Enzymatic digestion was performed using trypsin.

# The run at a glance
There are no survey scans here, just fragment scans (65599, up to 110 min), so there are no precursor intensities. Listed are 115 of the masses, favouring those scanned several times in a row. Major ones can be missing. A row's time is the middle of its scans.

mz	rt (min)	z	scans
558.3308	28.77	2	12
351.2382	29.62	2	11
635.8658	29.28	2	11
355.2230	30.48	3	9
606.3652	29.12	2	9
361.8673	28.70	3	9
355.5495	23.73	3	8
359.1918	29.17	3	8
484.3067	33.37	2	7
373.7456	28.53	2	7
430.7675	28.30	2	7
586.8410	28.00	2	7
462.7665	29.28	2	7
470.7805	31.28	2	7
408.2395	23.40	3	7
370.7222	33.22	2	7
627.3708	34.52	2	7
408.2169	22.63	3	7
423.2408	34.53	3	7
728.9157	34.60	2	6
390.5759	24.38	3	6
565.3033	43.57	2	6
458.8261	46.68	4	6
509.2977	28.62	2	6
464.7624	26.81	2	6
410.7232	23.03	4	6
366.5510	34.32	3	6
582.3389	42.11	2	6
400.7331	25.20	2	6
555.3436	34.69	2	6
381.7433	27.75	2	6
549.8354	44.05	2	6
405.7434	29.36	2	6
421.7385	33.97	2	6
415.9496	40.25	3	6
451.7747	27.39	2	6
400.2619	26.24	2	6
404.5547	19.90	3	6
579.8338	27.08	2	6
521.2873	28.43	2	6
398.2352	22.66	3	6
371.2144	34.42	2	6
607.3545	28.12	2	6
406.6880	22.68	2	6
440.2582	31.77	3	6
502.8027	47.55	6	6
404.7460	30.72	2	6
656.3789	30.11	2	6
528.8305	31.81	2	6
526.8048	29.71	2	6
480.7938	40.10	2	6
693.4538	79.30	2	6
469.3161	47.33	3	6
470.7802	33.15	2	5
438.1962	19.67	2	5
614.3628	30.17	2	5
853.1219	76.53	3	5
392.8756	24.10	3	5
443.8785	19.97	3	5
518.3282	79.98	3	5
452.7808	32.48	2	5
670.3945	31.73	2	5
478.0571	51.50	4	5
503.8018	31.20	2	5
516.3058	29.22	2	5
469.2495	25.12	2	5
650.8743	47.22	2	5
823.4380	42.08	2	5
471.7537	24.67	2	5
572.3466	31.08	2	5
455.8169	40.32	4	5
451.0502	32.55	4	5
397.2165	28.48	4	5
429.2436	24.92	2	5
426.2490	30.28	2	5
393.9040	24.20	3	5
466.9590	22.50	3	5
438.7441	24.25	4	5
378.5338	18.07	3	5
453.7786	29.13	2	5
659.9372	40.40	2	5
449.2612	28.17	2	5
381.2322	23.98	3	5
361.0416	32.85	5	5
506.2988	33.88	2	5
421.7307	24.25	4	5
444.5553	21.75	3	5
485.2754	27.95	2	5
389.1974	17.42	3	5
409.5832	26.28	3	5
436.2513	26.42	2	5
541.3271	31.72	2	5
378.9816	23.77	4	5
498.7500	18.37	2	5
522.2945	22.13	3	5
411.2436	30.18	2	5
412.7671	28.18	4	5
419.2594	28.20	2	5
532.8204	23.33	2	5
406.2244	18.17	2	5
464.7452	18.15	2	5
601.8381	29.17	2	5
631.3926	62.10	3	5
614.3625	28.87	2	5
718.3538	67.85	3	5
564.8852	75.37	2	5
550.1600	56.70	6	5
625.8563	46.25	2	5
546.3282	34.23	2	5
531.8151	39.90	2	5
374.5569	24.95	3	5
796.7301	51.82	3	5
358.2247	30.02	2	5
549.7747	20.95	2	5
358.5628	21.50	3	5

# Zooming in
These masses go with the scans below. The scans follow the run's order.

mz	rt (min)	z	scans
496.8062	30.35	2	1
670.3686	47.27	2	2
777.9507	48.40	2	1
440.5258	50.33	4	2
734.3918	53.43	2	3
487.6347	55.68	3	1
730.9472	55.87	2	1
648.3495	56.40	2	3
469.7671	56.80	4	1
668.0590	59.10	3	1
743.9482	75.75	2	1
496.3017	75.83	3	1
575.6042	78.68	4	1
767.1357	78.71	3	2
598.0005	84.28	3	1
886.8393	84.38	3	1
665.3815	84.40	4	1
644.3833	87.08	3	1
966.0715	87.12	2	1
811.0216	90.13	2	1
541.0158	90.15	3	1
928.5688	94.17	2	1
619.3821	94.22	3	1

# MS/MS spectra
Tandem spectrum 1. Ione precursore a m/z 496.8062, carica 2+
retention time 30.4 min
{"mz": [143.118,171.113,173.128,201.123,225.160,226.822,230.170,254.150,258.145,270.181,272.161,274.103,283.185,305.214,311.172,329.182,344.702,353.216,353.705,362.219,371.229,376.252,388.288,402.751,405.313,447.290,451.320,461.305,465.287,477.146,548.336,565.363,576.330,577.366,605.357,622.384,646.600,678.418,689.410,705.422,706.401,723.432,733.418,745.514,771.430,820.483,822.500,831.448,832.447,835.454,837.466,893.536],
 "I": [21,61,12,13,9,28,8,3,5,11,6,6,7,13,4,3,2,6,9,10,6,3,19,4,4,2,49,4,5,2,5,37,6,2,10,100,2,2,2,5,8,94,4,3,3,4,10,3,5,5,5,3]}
Sequences that fit:
- VAVTGNK(tmtpro): 99%
Labelled peaks: {"y3": 622.38, "y4": 723.43, "b2": 171.11, "y1": 451.32, "y2": 565.36, "a2": 143.12, "VT internal": 201.12, "tag ion": 305.21, "VT-CO internal": 173.13, "b3": 270.18, "y4(2+)": 362.22, "y3-NH3": 605.36, "y5": 822.50, "y4-NH3(2+)": 353.71, "y4-NH3": 706.40, "b4-H2O": 353.22, "b4": 371.23, "AVT internal": 272.16, "y2-NH3": 548.34, "VTG internal": 258.15, "y4-H2O": 705.42, "y5-H2O(2+)": 402.75, "AVTG internal": 329.18, "AVT-H2O internal": 254.15, "y6": 893.54}

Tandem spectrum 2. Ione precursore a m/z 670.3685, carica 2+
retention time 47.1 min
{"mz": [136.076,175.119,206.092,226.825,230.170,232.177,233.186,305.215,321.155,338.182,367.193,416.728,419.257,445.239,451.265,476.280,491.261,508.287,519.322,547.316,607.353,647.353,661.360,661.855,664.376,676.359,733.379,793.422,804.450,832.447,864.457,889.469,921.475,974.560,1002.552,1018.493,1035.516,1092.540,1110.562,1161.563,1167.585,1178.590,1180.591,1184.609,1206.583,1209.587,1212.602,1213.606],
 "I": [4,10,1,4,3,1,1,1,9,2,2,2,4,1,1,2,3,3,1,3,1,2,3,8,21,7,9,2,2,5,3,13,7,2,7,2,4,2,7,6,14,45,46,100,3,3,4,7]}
Sequences that fit:
- (tmtpro)-NGAEGVGLYR: 99%
Labelled peaks: {"y6": 664.38, "b7": 889.47, "y1": 175.12, "b5": 733.38, "y2-NH3": 321.16, "precursor-NH3(2+)": 661.86, "b8": 1002.55, "b4": 676.36, "y9": 921.48, "b6": 832.45, "imm(Y)": 136.08, "b1": 419.26, "y4": 508.29, "b3": 547.32, "precursor-H2O(2+)": 661.36, "y4-NH3": 491.26, "y8": 864.46, "y2": 338.18, "a8": 974.56, "a6": 804.45, "y7": 793.42, "b2": 476.28, "y6-NH3": 647.35, "y3": 451.27, "a3": 519.32, "tag ion": 305.22, "y5": 607.35}

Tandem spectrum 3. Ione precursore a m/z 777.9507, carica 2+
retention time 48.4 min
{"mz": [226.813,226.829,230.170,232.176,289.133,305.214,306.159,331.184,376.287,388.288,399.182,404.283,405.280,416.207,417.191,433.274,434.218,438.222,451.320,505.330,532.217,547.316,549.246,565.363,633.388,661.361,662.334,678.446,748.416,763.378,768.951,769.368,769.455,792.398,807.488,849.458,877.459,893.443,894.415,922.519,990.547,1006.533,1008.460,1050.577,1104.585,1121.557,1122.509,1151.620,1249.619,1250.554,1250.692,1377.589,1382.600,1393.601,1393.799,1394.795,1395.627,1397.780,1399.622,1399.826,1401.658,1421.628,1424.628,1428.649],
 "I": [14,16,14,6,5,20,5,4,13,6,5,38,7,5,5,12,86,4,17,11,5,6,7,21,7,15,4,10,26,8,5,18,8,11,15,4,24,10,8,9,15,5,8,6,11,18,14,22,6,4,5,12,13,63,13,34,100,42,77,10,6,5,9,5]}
Sequences that fit:
- (tmtpro)-VTQDEINK(tmtpro): 99%
Labelled peaks: {"b1": 404.28, "b4": 748.42, "b5": 877.46, "y7": 1151.62, "y2": 565.36, "tag ion": 305.21, "y1": 451.32, "b6": 990.55, "y4": 807.49, "a1": 376.29, "b2": 505.33, "b7": 1104.59, "y3": 678.45, "y5": 922.52, "precursor-H2O(2+) iso1": 769.46, "b3": 633.39, "y6": 1050.58, "precursor-H2O(2+)": 768.95, "a5": 849.46}
Probable co-eluting peptide: (tmtpro)-QNNMTLDQMR, 2+, precursor 777.89. Ions: y2 306.16, y3 434.22, b2 547.32, y4 549.25, b3 661.36, y6 763.38, b4 792.40, b5 893.44, y7 894.42, b6 1006.53, y8 1008.46, b7 1121.56, y9 1122.51, b8 1249.62

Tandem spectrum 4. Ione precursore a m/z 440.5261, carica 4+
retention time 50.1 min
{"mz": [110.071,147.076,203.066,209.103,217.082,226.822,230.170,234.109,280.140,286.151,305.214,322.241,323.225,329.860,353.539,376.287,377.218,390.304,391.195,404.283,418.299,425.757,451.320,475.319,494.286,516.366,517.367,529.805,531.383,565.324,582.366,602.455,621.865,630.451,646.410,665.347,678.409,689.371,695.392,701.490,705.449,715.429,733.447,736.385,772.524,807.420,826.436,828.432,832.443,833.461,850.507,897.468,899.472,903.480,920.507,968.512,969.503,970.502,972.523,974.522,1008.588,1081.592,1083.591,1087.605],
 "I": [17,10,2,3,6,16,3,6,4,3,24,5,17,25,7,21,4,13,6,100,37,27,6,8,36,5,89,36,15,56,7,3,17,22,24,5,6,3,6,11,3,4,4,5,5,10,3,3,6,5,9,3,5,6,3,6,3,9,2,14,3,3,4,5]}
Sequences that fit:
- (tmtpro)-VILAETEILK(tmtpro), carrying a sodium ion in place of a proton (+21.982 Da) at an undetermined site: 90%
Labelled peaks: {"b1": 404.28, "b2": 517.37, "y7(2+)": 565.32, "y6(2+)": 529.81, "tag ion": 305.21, "b3": 630.45, "a1": 376.29, "y8(2+)": 621.87, "b4": 701.49, "y9(2+)": 678.41, "y1": 451.32, "a3": 602.46}

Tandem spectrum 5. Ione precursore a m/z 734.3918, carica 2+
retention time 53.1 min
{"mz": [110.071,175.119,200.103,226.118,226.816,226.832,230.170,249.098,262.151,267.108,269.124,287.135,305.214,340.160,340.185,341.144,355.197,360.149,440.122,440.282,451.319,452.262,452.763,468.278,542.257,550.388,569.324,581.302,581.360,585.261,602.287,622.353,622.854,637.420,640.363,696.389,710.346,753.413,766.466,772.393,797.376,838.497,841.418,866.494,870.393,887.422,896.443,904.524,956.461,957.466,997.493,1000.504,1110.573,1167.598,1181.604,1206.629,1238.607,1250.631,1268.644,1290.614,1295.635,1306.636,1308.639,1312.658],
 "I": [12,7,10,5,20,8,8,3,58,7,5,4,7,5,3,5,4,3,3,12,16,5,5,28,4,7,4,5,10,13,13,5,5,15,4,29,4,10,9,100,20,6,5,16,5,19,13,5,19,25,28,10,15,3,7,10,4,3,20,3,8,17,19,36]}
Sequences that fit:
- (tmtpro)-YLNGIPEDSR: 90%
Labelled peaks: {"y2": 262.15, "b1": 468.28, "y8": 887.42, "y5-H2O": 585.26, "a1": 440.28, "b8": 1206.63, "y9": 1000.50, "b2": 581.36, "tag ion": 305.21, "y1": 175.12, "y8-NH3": 870.39, "IPE internal": 340.19, "y3-NH3": 360.15}
Probable co-eluting peptide: (tmtpro)-YTAGSGDPLEHESVK(tmtpro), 3+, precursor 733.39. Ions: y1 451.32, y2 550.39, b2 569.32, y3 637.42, b3 640.36, y4 766.47, b7 956.46, b10 1295.64

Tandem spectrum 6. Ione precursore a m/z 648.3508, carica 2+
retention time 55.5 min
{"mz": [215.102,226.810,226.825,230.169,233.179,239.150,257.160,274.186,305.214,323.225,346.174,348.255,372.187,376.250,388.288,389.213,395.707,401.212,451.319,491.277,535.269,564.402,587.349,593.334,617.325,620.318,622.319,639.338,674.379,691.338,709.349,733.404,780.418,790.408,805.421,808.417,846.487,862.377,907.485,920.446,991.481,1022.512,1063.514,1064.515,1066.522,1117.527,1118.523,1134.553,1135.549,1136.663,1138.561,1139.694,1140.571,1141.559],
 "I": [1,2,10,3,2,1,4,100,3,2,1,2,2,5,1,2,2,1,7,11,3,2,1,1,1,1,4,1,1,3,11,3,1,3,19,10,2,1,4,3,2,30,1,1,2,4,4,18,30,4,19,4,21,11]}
Sequences that fit:
- (tmtpro)-ADMSVVDVR: 99%
Labelled peaks: {"y2": 274.19, "b7": 1022.51, "y7": 805.42, "b4": 709.35, "b2": 491.28, "b5": 808.42, "b1": 376.25, "b3": 622.32, "y2-NH3": 257.16, "b6": 907.49, "b4-H2O": 691.34, "y8": 920.45, "b5-H2O": 790.41, "tag ion": 305.21, "y3": 389.21, "y3-NH3": 372.19, "a1": 348.26, "a5": 780.42, "precursor-H2O(2+)": 639.34, "VD internal": 215.10, "y5": 587.35, "y6": 674.38}

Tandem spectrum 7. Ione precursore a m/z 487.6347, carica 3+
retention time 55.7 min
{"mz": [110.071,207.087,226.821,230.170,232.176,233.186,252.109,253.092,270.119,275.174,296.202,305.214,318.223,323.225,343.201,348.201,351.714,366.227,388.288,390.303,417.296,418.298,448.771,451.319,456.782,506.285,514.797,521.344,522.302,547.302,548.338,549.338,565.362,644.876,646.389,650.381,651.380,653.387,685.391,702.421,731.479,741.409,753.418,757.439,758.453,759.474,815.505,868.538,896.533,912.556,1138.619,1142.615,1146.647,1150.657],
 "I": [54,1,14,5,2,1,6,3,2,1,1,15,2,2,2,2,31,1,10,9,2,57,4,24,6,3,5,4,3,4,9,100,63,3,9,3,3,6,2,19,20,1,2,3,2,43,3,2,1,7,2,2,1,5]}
Sequences that fit:
- (tmtpro)-LMPLHNK(tmtpro): 99%
Labelled peaks: {"b2": 549.34, "y2": 565.36, "b1": 418.30, "imm(H)": 110.07, "b4": 759.47, "y3(2+)": 351.71, "y1": 451.32, "a4": 731.48, "y3": 702.42, "tag ion": 305.21, "a1": 390.30, "y2-NH3": 548.34, "b3": 646.39, "y5": 912.56, "HN internal": 252.11, "y5(2+)": 456.78, "a2": 521.34, "b5(2+)": 448.77, "y6(2+)": 522.30, "y4": 815.51, "y3-NH3": 685.39, "PLH internal": 348.20, "y3-NH3(2+)": 343.20, "a5": 868.54, "b5": 896.53}

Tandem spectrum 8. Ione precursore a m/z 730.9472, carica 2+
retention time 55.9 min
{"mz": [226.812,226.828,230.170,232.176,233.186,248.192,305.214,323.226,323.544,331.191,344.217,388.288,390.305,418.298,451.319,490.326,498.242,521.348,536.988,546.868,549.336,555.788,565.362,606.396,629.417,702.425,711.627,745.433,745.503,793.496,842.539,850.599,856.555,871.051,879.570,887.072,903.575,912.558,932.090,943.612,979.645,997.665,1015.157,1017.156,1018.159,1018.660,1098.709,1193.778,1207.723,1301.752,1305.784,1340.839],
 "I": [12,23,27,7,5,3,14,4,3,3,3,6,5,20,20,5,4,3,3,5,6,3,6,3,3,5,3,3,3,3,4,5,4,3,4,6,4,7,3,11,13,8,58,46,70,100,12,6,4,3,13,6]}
Same neutral mass as scan 7, at another charge and at about the same time. Recurring here: scan 7's b1, b2, y1, y2, y3 and y5.
Sequences that fit:
- (tmtpro)-LMPLHNK(tmtpro): 90%
Labelled peaks: {"y1": 451.32, "b1": 418.30, "tag ion": 305.21, "y5": 912.56, "b2": 549.34, "y2": 565.36, "y3": 702.43, "a1": 390.31, "a2": 521.35}

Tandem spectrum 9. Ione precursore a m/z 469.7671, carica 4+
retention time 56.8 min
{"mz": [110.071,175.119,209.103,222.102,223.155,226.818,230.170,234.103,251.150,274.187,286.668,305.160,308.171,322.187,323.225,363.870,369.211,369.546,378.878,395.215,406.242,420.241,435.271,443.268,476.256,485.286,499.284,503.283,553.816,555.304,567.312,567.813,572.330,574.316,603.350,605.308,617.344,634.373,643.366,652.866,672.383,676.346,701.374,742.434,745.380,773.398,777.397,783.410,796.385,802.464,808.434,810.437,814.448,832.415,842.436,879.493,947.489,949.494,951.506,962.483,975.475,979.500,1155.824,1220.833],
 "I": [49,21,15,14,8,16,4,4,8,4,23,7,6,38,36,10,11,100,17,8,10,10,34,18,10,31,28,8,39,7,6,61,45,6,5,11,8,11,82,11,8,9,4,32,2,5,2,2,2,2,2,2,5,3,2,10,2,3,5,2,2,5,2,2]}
Sequences that fit: unassigned

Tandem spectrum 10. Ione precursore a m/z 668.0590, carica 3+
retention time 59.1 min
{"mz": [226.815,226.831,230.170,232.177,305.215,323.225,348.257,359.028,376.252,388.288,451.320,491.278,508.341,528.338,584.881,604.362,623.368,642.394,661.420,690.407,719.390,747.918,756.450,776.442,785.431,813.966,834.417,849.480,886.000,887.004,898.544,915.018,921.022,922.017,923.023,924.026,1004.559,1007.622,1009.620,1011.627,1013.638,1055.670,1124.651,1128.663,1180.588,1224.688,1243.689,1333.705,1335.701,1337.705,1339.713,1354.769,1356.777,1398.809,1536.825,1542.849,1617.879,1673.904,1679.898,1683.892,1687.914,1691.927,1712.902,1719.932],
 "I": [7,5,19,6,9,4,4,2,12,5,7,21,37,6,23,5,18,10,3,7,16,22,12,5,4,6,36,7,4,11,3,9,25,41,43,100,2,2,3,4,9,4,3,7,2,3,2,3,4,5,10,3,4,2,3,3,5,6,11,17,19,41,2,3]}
Sequences that fit:
- (tmtpro)-ADLDDIK(tmtpro)DGK(tmtpro): 99%
Labelled peaks: {"y2": 508.34, "b5": 834.42, "y5(2+)": 584.88, "b8(2+)": 747.92, "b2": 491.28, "y3": 623.37, "b4": 719.39, "b1": 376.25, "y8(2+)": 756.45, "y6(2+)": 642.39, "tag ion": 305.22, "b7(2+)": 690.41, "y1": 451.32, "y4(2+)": 528.34, "y9(2+)": 813.97, "DDIK(tmtpro) internal": 776.44, "b3": 604.36, "y4": 1055.67, "a1": 348.26, "DIK(tmtpro) internal": 661.42, "y7": 1398.81}

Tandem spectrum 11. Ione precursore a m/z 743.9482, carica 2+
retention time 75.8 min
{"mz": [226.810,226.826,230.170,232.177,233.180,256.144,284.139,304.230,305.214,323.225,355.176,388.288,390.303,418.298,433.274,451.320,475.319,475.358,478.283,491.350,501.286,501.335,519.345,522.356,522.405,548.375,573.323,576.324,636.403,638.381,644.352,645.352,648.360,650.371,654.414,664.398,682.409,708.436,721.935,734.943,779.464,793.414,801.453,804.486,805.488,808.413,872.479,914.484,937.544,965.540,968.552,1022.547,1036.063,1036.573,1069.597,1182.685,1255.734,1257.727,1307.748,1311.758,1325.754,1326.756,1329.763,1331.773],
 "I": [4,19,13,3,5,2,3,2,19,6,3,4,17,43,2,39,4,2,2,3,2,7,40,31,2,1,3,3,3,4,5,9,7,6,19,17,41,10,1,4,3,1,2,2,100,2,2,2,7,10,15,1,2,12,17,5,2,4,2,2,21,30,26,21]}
Sequences that fit:
- (tmtpro)-LTYPWAK(tmtpro): 99%
Labelled peaks: {"y4": 805.49, "b1": 418.30, "b3": 682.41, "b2": 519.35, "y1": 451.32, "y2": 522.36, "tag ion": 305.21, "a3": 654.41, "a1": 390.30, "y6": 1069.60, "b3-H2O": 664.40, "y5": 968.55, "b6": 1036.57, "b5": 965.54, "y3": 708.44, "a5": 937.54, "b2-H2O": 501.34, "precursor-H2O(2+)": 734.94, "PWA internal": 355.18, "PW internal": 284.14, "b4": 779.46, "a2": 491.35, "PW-CO internal": 256.14}

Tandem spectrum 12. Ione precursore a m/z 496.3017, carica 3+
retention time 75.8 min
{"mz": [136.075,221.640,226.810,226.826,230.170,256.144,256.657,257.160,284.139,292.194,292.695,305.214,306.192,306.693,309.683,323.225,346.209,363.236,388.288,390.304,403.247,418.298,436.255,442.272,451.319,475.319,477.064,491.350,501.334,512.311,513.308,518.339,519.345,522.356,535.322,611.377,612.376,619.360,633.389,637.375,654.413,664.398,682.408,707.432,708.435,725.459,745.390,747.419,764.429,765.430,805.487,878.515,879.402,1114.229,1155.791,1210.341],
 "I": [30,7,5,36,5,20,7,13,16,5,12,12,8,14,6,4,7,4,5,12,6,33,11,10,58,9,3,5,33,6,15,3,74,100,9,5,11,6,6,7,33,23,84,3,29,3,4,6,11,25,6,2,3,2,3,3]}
Same neutral mass as scan 11, in a different charge state and at about the same time. Shared peaks include that scan's b1, b2, b3, y1, y2, y3 and y4.
Sequences that fit:
- (tmtpro)-LTYPWAK(tmtpro): 99%
Labelled peaks: {"y2": 522.36, "b3": 682.41, "b2": 519.35, "y1": 451.32, "b1": 418.30, "b2-H2O": 501.33, "a3": 654.41, "imm(Y)": 136.08, "y3": 708.44, "b3-H2O": 664.40, "PW-CO internal": 256.14, "PW internal": 284.14, "tag ion": 305.21, "a1": 390.30, "y3-NH3(2+)": 346.21, "y4": 805.49, "y4(2+)": 403.25, "a2": 491.35}

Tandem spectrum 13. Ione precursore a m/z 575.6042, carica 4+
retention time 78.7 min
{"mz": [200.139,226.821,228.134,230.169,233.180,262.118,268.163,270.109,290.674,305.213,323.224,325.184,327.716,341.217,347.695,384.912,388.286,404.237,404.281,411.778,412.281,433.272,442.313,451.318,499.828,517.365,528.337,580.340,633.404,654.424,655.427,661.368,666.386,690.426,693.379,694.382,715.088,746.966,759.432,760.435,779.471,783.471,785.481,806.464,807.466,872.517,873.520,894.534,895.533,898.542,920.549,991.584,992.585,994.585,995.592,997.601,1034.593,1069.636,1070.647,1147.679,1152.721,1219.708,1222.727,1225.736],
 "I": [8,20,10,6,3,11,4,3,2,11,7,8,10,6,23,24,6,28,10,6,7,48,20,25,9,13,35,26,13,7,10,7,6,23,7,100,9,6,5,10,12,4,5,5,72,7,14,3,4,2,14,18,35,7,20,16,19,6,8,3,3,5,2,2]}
Sequences that fit:
- (tmtpro)-QFNLLNLPGDK(tmtpro)K(tmtpro): 99%
Labelled peaks: {"b3": 694.38, "b4": 807.47, "b1": 433.27, "y4(2+)": 528.34, "b2": 580.34, "y1": 451.32, "y5(3+)": 384.91, "y7(2+)": 690.43, "y2(2+)": 442.31, "b6": 1034.59, "b5": 920.55, "y6(2+)": 633.40, "a4": 779.47, "FN internal": 262.12, "tag ion": 305.21, "NL internal": 228.13, "y3(2+)": 499.83, "NLP internal": 325.18, "NL-CO internal": 200.14, "NLL internal": 341.22, "y8(2+)": 746.97, "a3": 666.39, "LPG internal": 268.16, "y5": 1152.72, "PGD internal": 270.11, "b7": 1147.68}

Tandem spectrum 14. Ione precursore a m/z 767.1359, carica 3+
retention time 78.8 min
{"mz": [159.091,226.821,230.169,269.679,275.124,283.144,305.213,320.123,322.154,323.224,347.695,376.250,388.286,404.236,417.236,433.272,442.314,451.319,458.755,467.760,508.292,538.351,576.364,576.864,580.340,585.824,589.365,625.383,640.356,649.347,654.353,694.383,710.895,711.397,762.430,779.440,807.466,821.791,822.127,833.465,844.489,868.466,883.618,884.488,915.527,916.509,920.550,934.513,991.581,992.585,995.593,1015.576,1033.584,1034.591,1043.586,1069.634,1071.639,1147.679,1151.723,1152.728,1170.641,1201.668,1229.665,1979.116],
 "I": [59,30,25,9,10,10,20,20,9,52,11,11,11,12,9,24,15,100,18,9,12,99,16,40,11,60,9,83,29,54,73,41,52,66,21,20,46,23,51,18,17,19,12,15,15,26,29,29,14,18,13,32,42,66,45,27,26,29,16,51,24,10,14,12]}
The same neutral mass as scan 13, at another charge and at about the same time. The peaks in common include scan 13's b3, b4, b5, b6, b7, y1, y2(2+) and y5.
Sequences that fit:
- (tmtpro)-QFNLLNLPGDK(tmtpro)K(tmtpro): 99%
Labelled peaks: {"y1": 451.32, "b6": 1034.59, "y5": 1152.73, "b4": 807.47, "b3": 694.38, "y5(2+)": 576.86, "b7": 1147.68, "b5": 920.55, "b1": 433.27, "tag ion": 305.21, "y2(2+)": 442.31, "y2": 883.62, "b2": 580.34}

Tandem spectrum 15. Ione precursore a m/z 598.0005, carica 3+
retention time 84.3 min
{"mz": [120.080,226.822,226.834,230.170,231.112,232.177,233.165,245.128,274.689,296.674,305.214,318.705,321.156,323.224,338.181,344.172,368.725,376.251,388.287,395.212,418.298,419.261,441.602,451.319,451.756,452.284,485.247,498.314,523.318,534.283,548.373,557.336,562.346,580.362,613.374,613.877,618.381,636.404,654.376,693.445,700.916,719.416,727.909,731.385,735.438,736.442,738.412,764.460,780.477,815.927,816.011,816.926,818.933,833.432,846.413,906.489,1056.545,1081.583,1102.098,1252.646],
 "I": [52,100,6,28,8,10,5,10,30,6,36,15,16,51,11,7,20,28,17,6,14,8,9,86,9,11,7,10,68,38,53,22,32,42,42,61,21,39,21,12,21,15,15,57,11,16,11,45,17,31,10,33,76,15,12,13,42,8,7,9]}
Sequences that fit:
- (tmtpro)-AFGRPLDFVFYR: 99%
Labelled peaks: {"b2": 523.32, "y5": 731.39, "imm(F)": 120.08, "y8": 1056.55, "tag ion": 305.21, "b1": 376.25, "b9(2+)": 654.38, "b4(2+)": 368.73, "b4": 736.44, "y2-NH3": 321.16, "b10(2+)": 727.91, "b4-NH3": 719.42, "y6": 846.41, "y2": 338.18, "y10-NH3": 1252.65, "y3": 485.25}

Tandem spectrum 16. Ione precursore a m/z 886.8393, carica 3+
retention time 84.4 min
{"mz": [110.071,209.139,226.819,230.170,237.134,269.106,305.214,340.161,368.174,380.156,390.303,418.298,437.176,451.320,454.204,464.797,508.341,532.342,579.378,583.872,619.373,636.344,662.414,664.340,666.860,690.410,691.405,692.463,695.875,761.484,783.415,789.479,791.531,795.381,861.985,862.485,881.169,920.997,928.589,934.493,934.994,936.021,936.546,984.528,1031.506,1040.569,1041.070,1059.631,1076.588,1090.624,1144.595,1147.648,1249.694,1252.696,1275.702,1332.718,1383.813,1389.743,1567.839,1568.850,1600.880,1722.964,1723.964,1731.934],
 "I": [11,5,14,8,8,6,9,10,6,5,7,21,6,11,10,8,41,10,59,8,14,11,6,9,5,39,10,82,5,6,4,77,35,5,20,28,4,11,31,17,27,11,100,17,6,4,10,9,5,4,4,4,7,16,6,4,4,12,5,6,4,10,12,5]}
Sequences that fit:
- (tmtpro)-LNSAVFPGGQGGPLMHVIAGK(tmtpro): 99%
Labelled peaks: {"b6": 936.55, "y4": 692.46, "b5": 789.48, "y3": 579.38, "y2": 508.34, "b4": 690.41, "y5": 791.53, "y6": 928.59, "y15(2+) iso1": 862.49, "b16(2+) iso1": 934.99, "b1": 418.30, "y15(2+)": 861.99, "b16(2+)": 934.49, "b3": 619.37, "b12": 1389.74, "y15 iso1": 1723.96, "y1": 451.32, "imm(H)": 110.07, "b2": 532.34, "y15": 1722.96, "PGGQGG internal": 454.20, "PGGQ internal": 340.16, "tag ion": 305.21, "y7": 1059.63, "y6(2+)": 464.80, "HV internal": 237.13, "a1": 390.30, "a4": 662.41, "MHV internal": 368.17, "b10": 1275.70, "MH internal": 269.11, "a5": 761.48, "HV-CO internal": 209.14, "b8": 1090.62, "precursor-NH3(3+)": 881.17, "b18(2+)": 1040.57, "y11": 1383.81, "b9": 1147.65, "b11": 1332.72}

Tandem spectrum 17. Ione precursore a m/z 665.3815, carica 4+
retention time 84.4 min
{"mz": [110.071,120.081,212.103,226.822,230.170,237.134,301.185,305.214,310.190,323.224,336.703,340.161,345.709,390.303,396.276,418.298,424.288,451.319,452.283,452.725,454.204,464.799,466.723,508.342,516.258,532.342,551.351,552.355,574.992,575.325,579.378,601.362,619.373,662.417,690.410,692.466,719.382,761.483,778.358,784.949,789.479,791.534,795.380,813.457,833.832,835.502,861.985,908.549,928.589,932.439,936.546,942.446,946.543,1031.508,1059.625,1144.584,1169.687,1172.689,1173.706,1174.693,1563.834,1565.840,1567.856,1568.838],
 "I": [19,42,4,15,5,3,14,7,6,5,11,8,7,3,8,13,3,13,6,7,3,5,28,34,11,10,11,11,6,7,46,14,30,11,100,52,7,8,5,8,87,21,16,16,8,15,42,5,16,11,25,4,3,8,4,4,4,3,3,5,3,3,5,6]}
The same neutral mass as scan 16, at another charge and at about the same time. Shared peaks include scan 16's y2, y3, y4, y5, y6, y6(2+), y7 and y15(2+).
Sequences that fit:
- (tmtpro)-LNSAVFPGGQGGPLMHVIAGK(tmtpro): 99%
Labelled peaks: {"b4": 690.41, "b5": 789.48, "y4": 692.47, "y3": 579.38, "y15(2+)": 861.99, "imm(F)": 120.08, "y2": 508.34, "b3": 619.37, "b6": 936.55, "y5": 791.53, "imm(H)": 110.07, "y14(2+)": 813.46, "y6": 928.59, "b3-H2O": 601.36, "b1": 418.30, "y1": 451.32, "a4": 662.42, "b2": 532.34, "y13(2+)": 784.95, "a5": 761.48, "PGGQ internal": 340.16, "y15(3+) iso1": 575.33, "tag ion": 305.21, "y15(3+)": 574.99, "y6(2+)": 464.80, "a6": 908.55, "PGG internal": 212.10, "y7": 1059.63, "PGGQGG internal": 454.20, "HV internal": 237.13, "a1": 390.30}

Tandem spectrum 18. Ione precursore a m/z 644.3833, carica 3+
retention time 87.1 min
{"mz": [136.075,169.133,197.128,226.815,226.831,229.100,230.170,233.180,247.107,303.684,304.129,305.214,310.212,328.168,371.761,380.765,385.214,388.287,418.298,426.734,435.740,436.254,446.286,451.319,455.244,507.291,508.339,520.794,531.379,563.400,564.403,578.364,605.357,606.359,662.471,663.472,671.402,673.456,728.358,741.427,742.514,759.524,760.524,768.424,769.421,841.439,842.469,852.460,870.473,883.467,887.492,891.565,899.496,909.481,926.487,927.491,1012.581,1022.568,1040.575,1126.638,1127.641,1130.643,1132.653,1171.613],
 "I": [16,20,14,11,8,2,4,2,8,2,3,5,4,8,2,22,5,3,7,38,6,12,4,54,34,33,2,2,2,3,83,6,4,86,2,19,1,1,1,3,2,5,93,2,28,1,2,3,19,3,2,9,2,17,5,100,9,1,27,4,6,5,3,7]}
Sequences that fit:
- (tmtpro)-MAVYTGIMPVLK(tmtpro): 99%
Labelled peaks: {"b6": 927.49, "y4": 760.52, "b3": 606.36, "y2": 564.40, "y1": 451.32, "b2": 507.29, "b4": 769.42, "b7": 1040.58, "y4(2+)": 380.77, "PV-CO internal": 169.13, "y3": 663.47, "b5": 870.47, "b6-H2O": 909.48, "imm(Y)": 136.08, "PV internal": 197.13, "b1": 436.25, "a7": 1012.58, "y5": 891.57, "MPV internal": 328.17, "b8": 1171.61, "a3": 578.36, "tag ion": 305.21, "PVL internal": 310.21, "y5(2+)": 446.29, "a4": 741.43, "b5-H2O": 852.46, "a5": 842.47, "y4-H2O": 742.51, "MP internal": 229.10, "a6": 899.50, "b7-H2O": 1022.57}

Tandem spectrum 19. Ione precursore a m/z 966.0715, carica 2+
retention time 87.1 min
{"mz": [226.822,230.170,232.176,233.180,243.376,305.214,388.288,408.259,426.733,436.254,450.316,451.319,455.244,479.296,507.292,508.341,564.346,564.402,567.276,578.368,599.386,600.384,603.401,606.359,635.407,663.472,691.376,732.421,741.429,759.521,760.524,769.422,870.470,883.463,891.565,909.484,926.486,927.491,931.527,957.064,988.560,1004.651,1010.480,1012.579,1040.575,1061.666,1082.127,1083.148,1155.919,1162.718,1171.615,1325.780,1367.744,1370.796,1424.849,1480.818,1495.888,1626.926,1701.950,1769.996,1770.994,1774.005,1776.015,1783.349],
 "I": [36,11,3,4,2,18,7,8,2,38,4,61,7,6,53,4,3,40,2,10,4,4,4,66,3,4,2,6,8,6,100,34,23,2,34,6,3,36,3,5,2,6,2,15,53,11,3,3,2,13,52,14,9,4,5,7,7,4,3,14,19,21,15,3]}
The same neutral mass as scan 18, at another charge and at about the same time. Recurring here: scan 18's b6, b7, b8, y1, y2, y3, y4 and y5.
Sequences that fit:
- (tmtpro)-MAVYTGIMPVLK(tmtpro): 99%
Labelled peaks: {"y4": 760.52, "b3": 606.36, "y1": 451.32, "b7": 1040.58, "b2": 507.29, "b8": 1171.62, "y2": 564.40, "b1": 436.25, "b6": 927.49, "y5": 891.57, "b4": 769.42, "b5": 870.47, "tag ion": 305.21, "a7": 1012.58, "y9": 1325.78, "y8": 1162.72, "y7": 1061.67, "a3": 578.37, "b10": 1367.74, "a1": 408.26, "a4": 741.43, "y11": 1495.89, "b11": 1480.82, "a2": 479.30, "y6": 1004.65, "b6-H2O": 909.48, "y10": 1424.85, "precursor-H2O(2+)": 957.06, "y3": 663.47}

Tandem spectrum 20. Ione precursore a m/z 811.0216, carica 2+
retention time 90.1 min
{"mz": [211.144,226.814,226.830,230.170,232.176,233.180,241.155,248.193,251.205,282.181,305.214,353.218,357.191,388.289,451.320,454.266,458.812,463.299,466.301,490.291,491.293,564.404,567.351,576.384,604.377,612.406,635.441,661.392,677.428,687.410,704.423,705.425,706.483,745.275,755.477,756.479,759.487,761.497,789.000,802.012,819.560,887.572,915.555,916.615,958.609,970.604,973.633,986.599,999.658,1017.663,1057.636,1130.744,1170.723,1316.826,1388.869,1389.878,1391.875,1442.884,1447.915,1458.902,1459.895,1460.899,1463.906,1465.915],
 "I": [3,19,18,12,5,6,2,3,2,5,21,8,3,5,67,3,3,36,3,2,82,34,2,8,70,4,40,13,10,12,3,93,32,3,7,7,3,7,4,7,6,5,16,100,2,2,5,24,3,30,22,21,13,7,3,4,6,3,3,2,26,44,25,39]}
Sequences that fit:
- (tmtpro)-WLTPLAALK(tmtpro): 99%
Labelled peaks: {"y6": 916.62, "b3": 705.43, "b1": 491.29, "b2": 604.38, "y1": 451.32, "y3": 635.44, "a1": 463.30, "y2": 564.40, "y4": 706.48, "y7": 1017.66, "b6": 986.60, "b7": 1057.64, "y8": 1130.74, "tag ion": 305.21, "b5": 915.56, "b8": 1170.72, "b3-H2O": 687.41, "a3": 677.43, "a2": 576.38, "PLAA internal": 353.22, "precursor-H2O(2+)": 802.01, "y5": 819.56, "PLA internal": 282.18, "a5": 887.57, "PL internal": 211.14, "PLAAL internal": 466.30, "y7-H2O": 999.66, "y6(2+)": 458.81, "a6": 958.61}

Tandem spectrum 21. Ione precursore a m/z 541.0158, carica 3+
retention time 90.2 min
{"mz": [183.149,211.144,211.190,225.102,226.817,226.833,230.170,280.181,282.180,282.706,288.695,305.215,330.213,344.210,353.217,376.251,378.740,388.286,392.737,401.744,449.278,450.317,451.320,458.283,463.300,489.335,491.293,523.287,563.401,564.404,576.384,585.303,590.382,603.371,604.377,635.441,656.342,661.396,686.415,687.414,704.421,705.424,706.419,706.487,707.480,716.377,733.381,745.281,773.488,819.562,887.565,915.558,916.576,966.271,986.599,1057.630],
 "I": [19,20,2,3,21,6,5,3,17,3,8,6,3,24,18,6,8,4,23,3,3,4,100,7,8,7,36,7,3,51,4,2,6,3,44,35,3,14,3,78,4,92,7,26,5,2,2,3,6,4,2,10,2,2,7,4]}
Same neutral mass as scan 20, in a different charge state and at about the same time. The peaks in common include that scan's b3, b5, b6, b7, y1, y2, y3 and y5.
Sequences that fit:
- (tmtpro)-WLTPLAALK(tmtpro): 99%
Labelled peaks: {"y1": 451.32, "b3": 705.42, "b3-H2O": 687.41, "y2": 564.40, "b2": 604.38, "b1": 491.29, "y3": 635.44, "PL internal": 211.14, "PL-CO internal": 183.15, "PLAA internal": 353.22, "PLA internal": 282.18, "b5": 915.56, "a1": 463.30, "b6": 986.60, "tag ion": 305.22, "a2": 576.38, "b7": 1057.63, "y5": 819.56, "y2(2+)": 282.71, "a5": 887.57}

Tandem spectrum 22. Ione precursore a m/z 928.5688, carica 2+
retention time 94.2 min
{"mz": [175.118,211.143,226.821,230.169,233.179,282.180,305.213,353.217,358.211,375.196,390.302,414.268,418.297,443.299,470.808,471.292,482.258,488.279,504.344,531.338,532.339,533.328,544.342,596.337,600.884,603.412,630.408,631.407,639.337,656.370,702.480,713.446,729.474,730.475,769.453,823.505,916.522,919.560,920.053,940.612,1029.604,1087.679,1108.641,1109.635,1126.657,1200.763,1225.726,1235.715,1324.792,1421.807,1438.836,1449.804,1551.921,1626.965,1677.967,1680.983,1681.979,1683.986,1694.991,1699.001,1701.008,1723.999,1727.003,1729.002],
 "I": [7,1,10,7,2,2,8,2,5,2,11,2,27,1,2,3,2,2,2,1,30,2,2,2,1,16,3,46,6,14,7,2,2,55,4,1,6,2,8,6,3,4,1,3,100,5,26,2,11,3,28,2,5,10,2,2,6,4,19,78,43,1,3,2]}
Sequences that fit:
- (tmtpro)-LNVVPIFLPALAER: 99%
Labelled peaks: {"y10": 1126.66, "b4": 730.48, "b3": 631.41, "b2": 532.34, "y13": 1438.84, "b1": 418.30, "y11": 1225.73, "a3": 603.41, "y6": 656.37, "a1": 390.30, "y12": 1324.79, "precursor-NH3(2+)": 920.05, "tag ion": 305.21, "a4": 702.48, "y1": 175.12, "y8": 916.52, "b6": 940.61, "y6-NH3": 639.34, "b8": 1200.76, "PIF internal": 358.21, "b7": 1087.68, "y7": 769.45, "PIFL internal": 471.29, "y10-NH3": 1109.64, "y13-NH3": 1421.81, "y9": 1029.60, "LPA internal": 282.18, "a2": 504.34, "PALAE internal": 482.26, "PALA internal": 353.22, "precursor-H2O(2+)": 919.56, "b4-NH3": 713.45, "y4": 488.28, "y3": 375.20, "PI internal": 211.14, "y10-H2O": 1108.64}

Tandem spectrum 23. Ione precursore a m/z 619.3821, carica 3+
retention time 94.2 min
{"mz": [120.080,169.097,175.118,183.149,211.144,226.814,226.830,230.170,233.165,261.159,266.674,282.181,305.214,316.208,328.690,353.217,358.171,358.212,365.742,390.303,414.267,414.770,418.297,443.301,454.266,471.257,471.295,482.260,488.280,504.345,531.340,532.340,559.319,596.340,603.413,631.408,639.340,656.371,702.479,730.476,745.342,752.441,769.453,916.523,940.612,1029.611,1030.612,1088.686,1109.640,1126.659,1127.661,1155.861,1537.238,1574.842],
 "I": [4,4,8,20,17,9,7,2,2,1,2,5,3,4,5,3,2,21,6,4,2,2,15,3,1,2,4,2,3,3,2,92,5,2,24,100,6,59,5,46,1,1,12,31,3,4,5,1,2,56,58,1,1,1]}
Same neutral mass as scan 22, in a different charge state and at about the same time. Recurring here: that scan's b6, y1, y4, y6, y7, y8, y9 and y10.
Sequences that fit:
- (tmtpro)-LNVVPIFLPALAER: 99%
Labelled peaks: {"b3": 631.41, "b2": 532.34, "y6": 656.37, "y10 iso1": 1127.66, "y10": 1126.66, "b4": 730.48, "y8": 916.52, "a3": 603.41, "PIF internal": 358.21, "PI-CO internal": 183.15, "PI internal": 211.14, "b1": 418.30, "y7": 769.45, "y1": 175.12, "y6-NH3": 639.34, "LPA internal": 282.18, "y5": 559.32, "y6(2+)": 328.69, "a4": 702.48, "imm(F)": 120.08, "y9": 1029.61, "a1": 390.30, "PA internal": 169.10, "PIFL internal": 471.30, "PALA internal": 353.22, "a2": 504.35, "tag ion": 305.21, "y4": 488.28, "b6": 940.61, "IF-CO internal": 233.17, "PALAE internal": 482.26, "y3-NH3": 358.17, "y4-NH3": 471.26, "y10-NH3": 1109.64, "IF internal": 261.16}

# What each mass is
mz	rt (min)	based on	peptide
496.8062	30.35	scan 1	VAVTGNK(tmtpro)
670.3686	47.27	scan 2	(tmtpro)-NGAEGVGLYR
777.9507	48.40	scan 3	(tmtpro)-VTQDEINK(tmtpro)
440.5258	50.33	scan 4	(tmtpro)-VILAETEILK(tmtpro), carrying a sodium ion in place of a proton (+21.982 Da) at an undetermined site
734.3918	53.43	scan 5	(tmtpro)-YLNGIPEDSR
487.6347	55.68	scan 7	(tmtpro)-LMPLHNK(tmtpro)
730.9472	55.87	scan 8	(tmtpro)-LMPLHNK(tmtpro)
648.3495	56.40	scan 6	(tmtpro)-ADMSVVDVR
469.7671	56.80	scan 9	unlabelled
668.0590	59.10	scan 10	(tmtpro)-ADLDDIK(tmtpro)DGK(tmtpro)
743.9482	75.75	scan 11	(tmtpro)-LTYPWAK(tmtpro)
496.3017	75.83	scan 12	(tmtpro)-LTYPWAK(tmtpro)
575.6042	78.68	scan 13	(tmtpro)-QFNLLNLPGDK(tmtpro)K(tmtpro)
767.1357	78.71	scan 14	(tmtpro)-QFNLLNLPGDK(tmtpro)K(tmtpro)
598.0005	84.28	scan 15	(tmtpro)-AFGRPLDFVFYR
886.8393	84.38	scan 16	(tmtpro)-LNSAVFPGGQGGPLMHVIAGK(tmtpro)
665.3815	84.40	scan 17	(tmtpro)-LNSAVFPGGQGGPLMHVIAGK(tmtpro)
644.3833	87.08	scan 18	(tmtpro)-MAVYTGIMPVLK(tmtpro)
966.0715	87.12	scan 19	(tmtpro)-MAVYTGIMPVLK(tmtpro)
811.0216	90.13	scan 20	(tmtpro)-WLTPLAALK(tmtpro)
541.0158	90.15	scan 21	(tmtpro)-WLTPLAALK(tmtpro)
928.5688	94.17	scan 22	(tmtpro)-LNVVPIFLPALAER
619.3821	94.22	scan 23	(tmtpro)-LNVVPIFLPALAER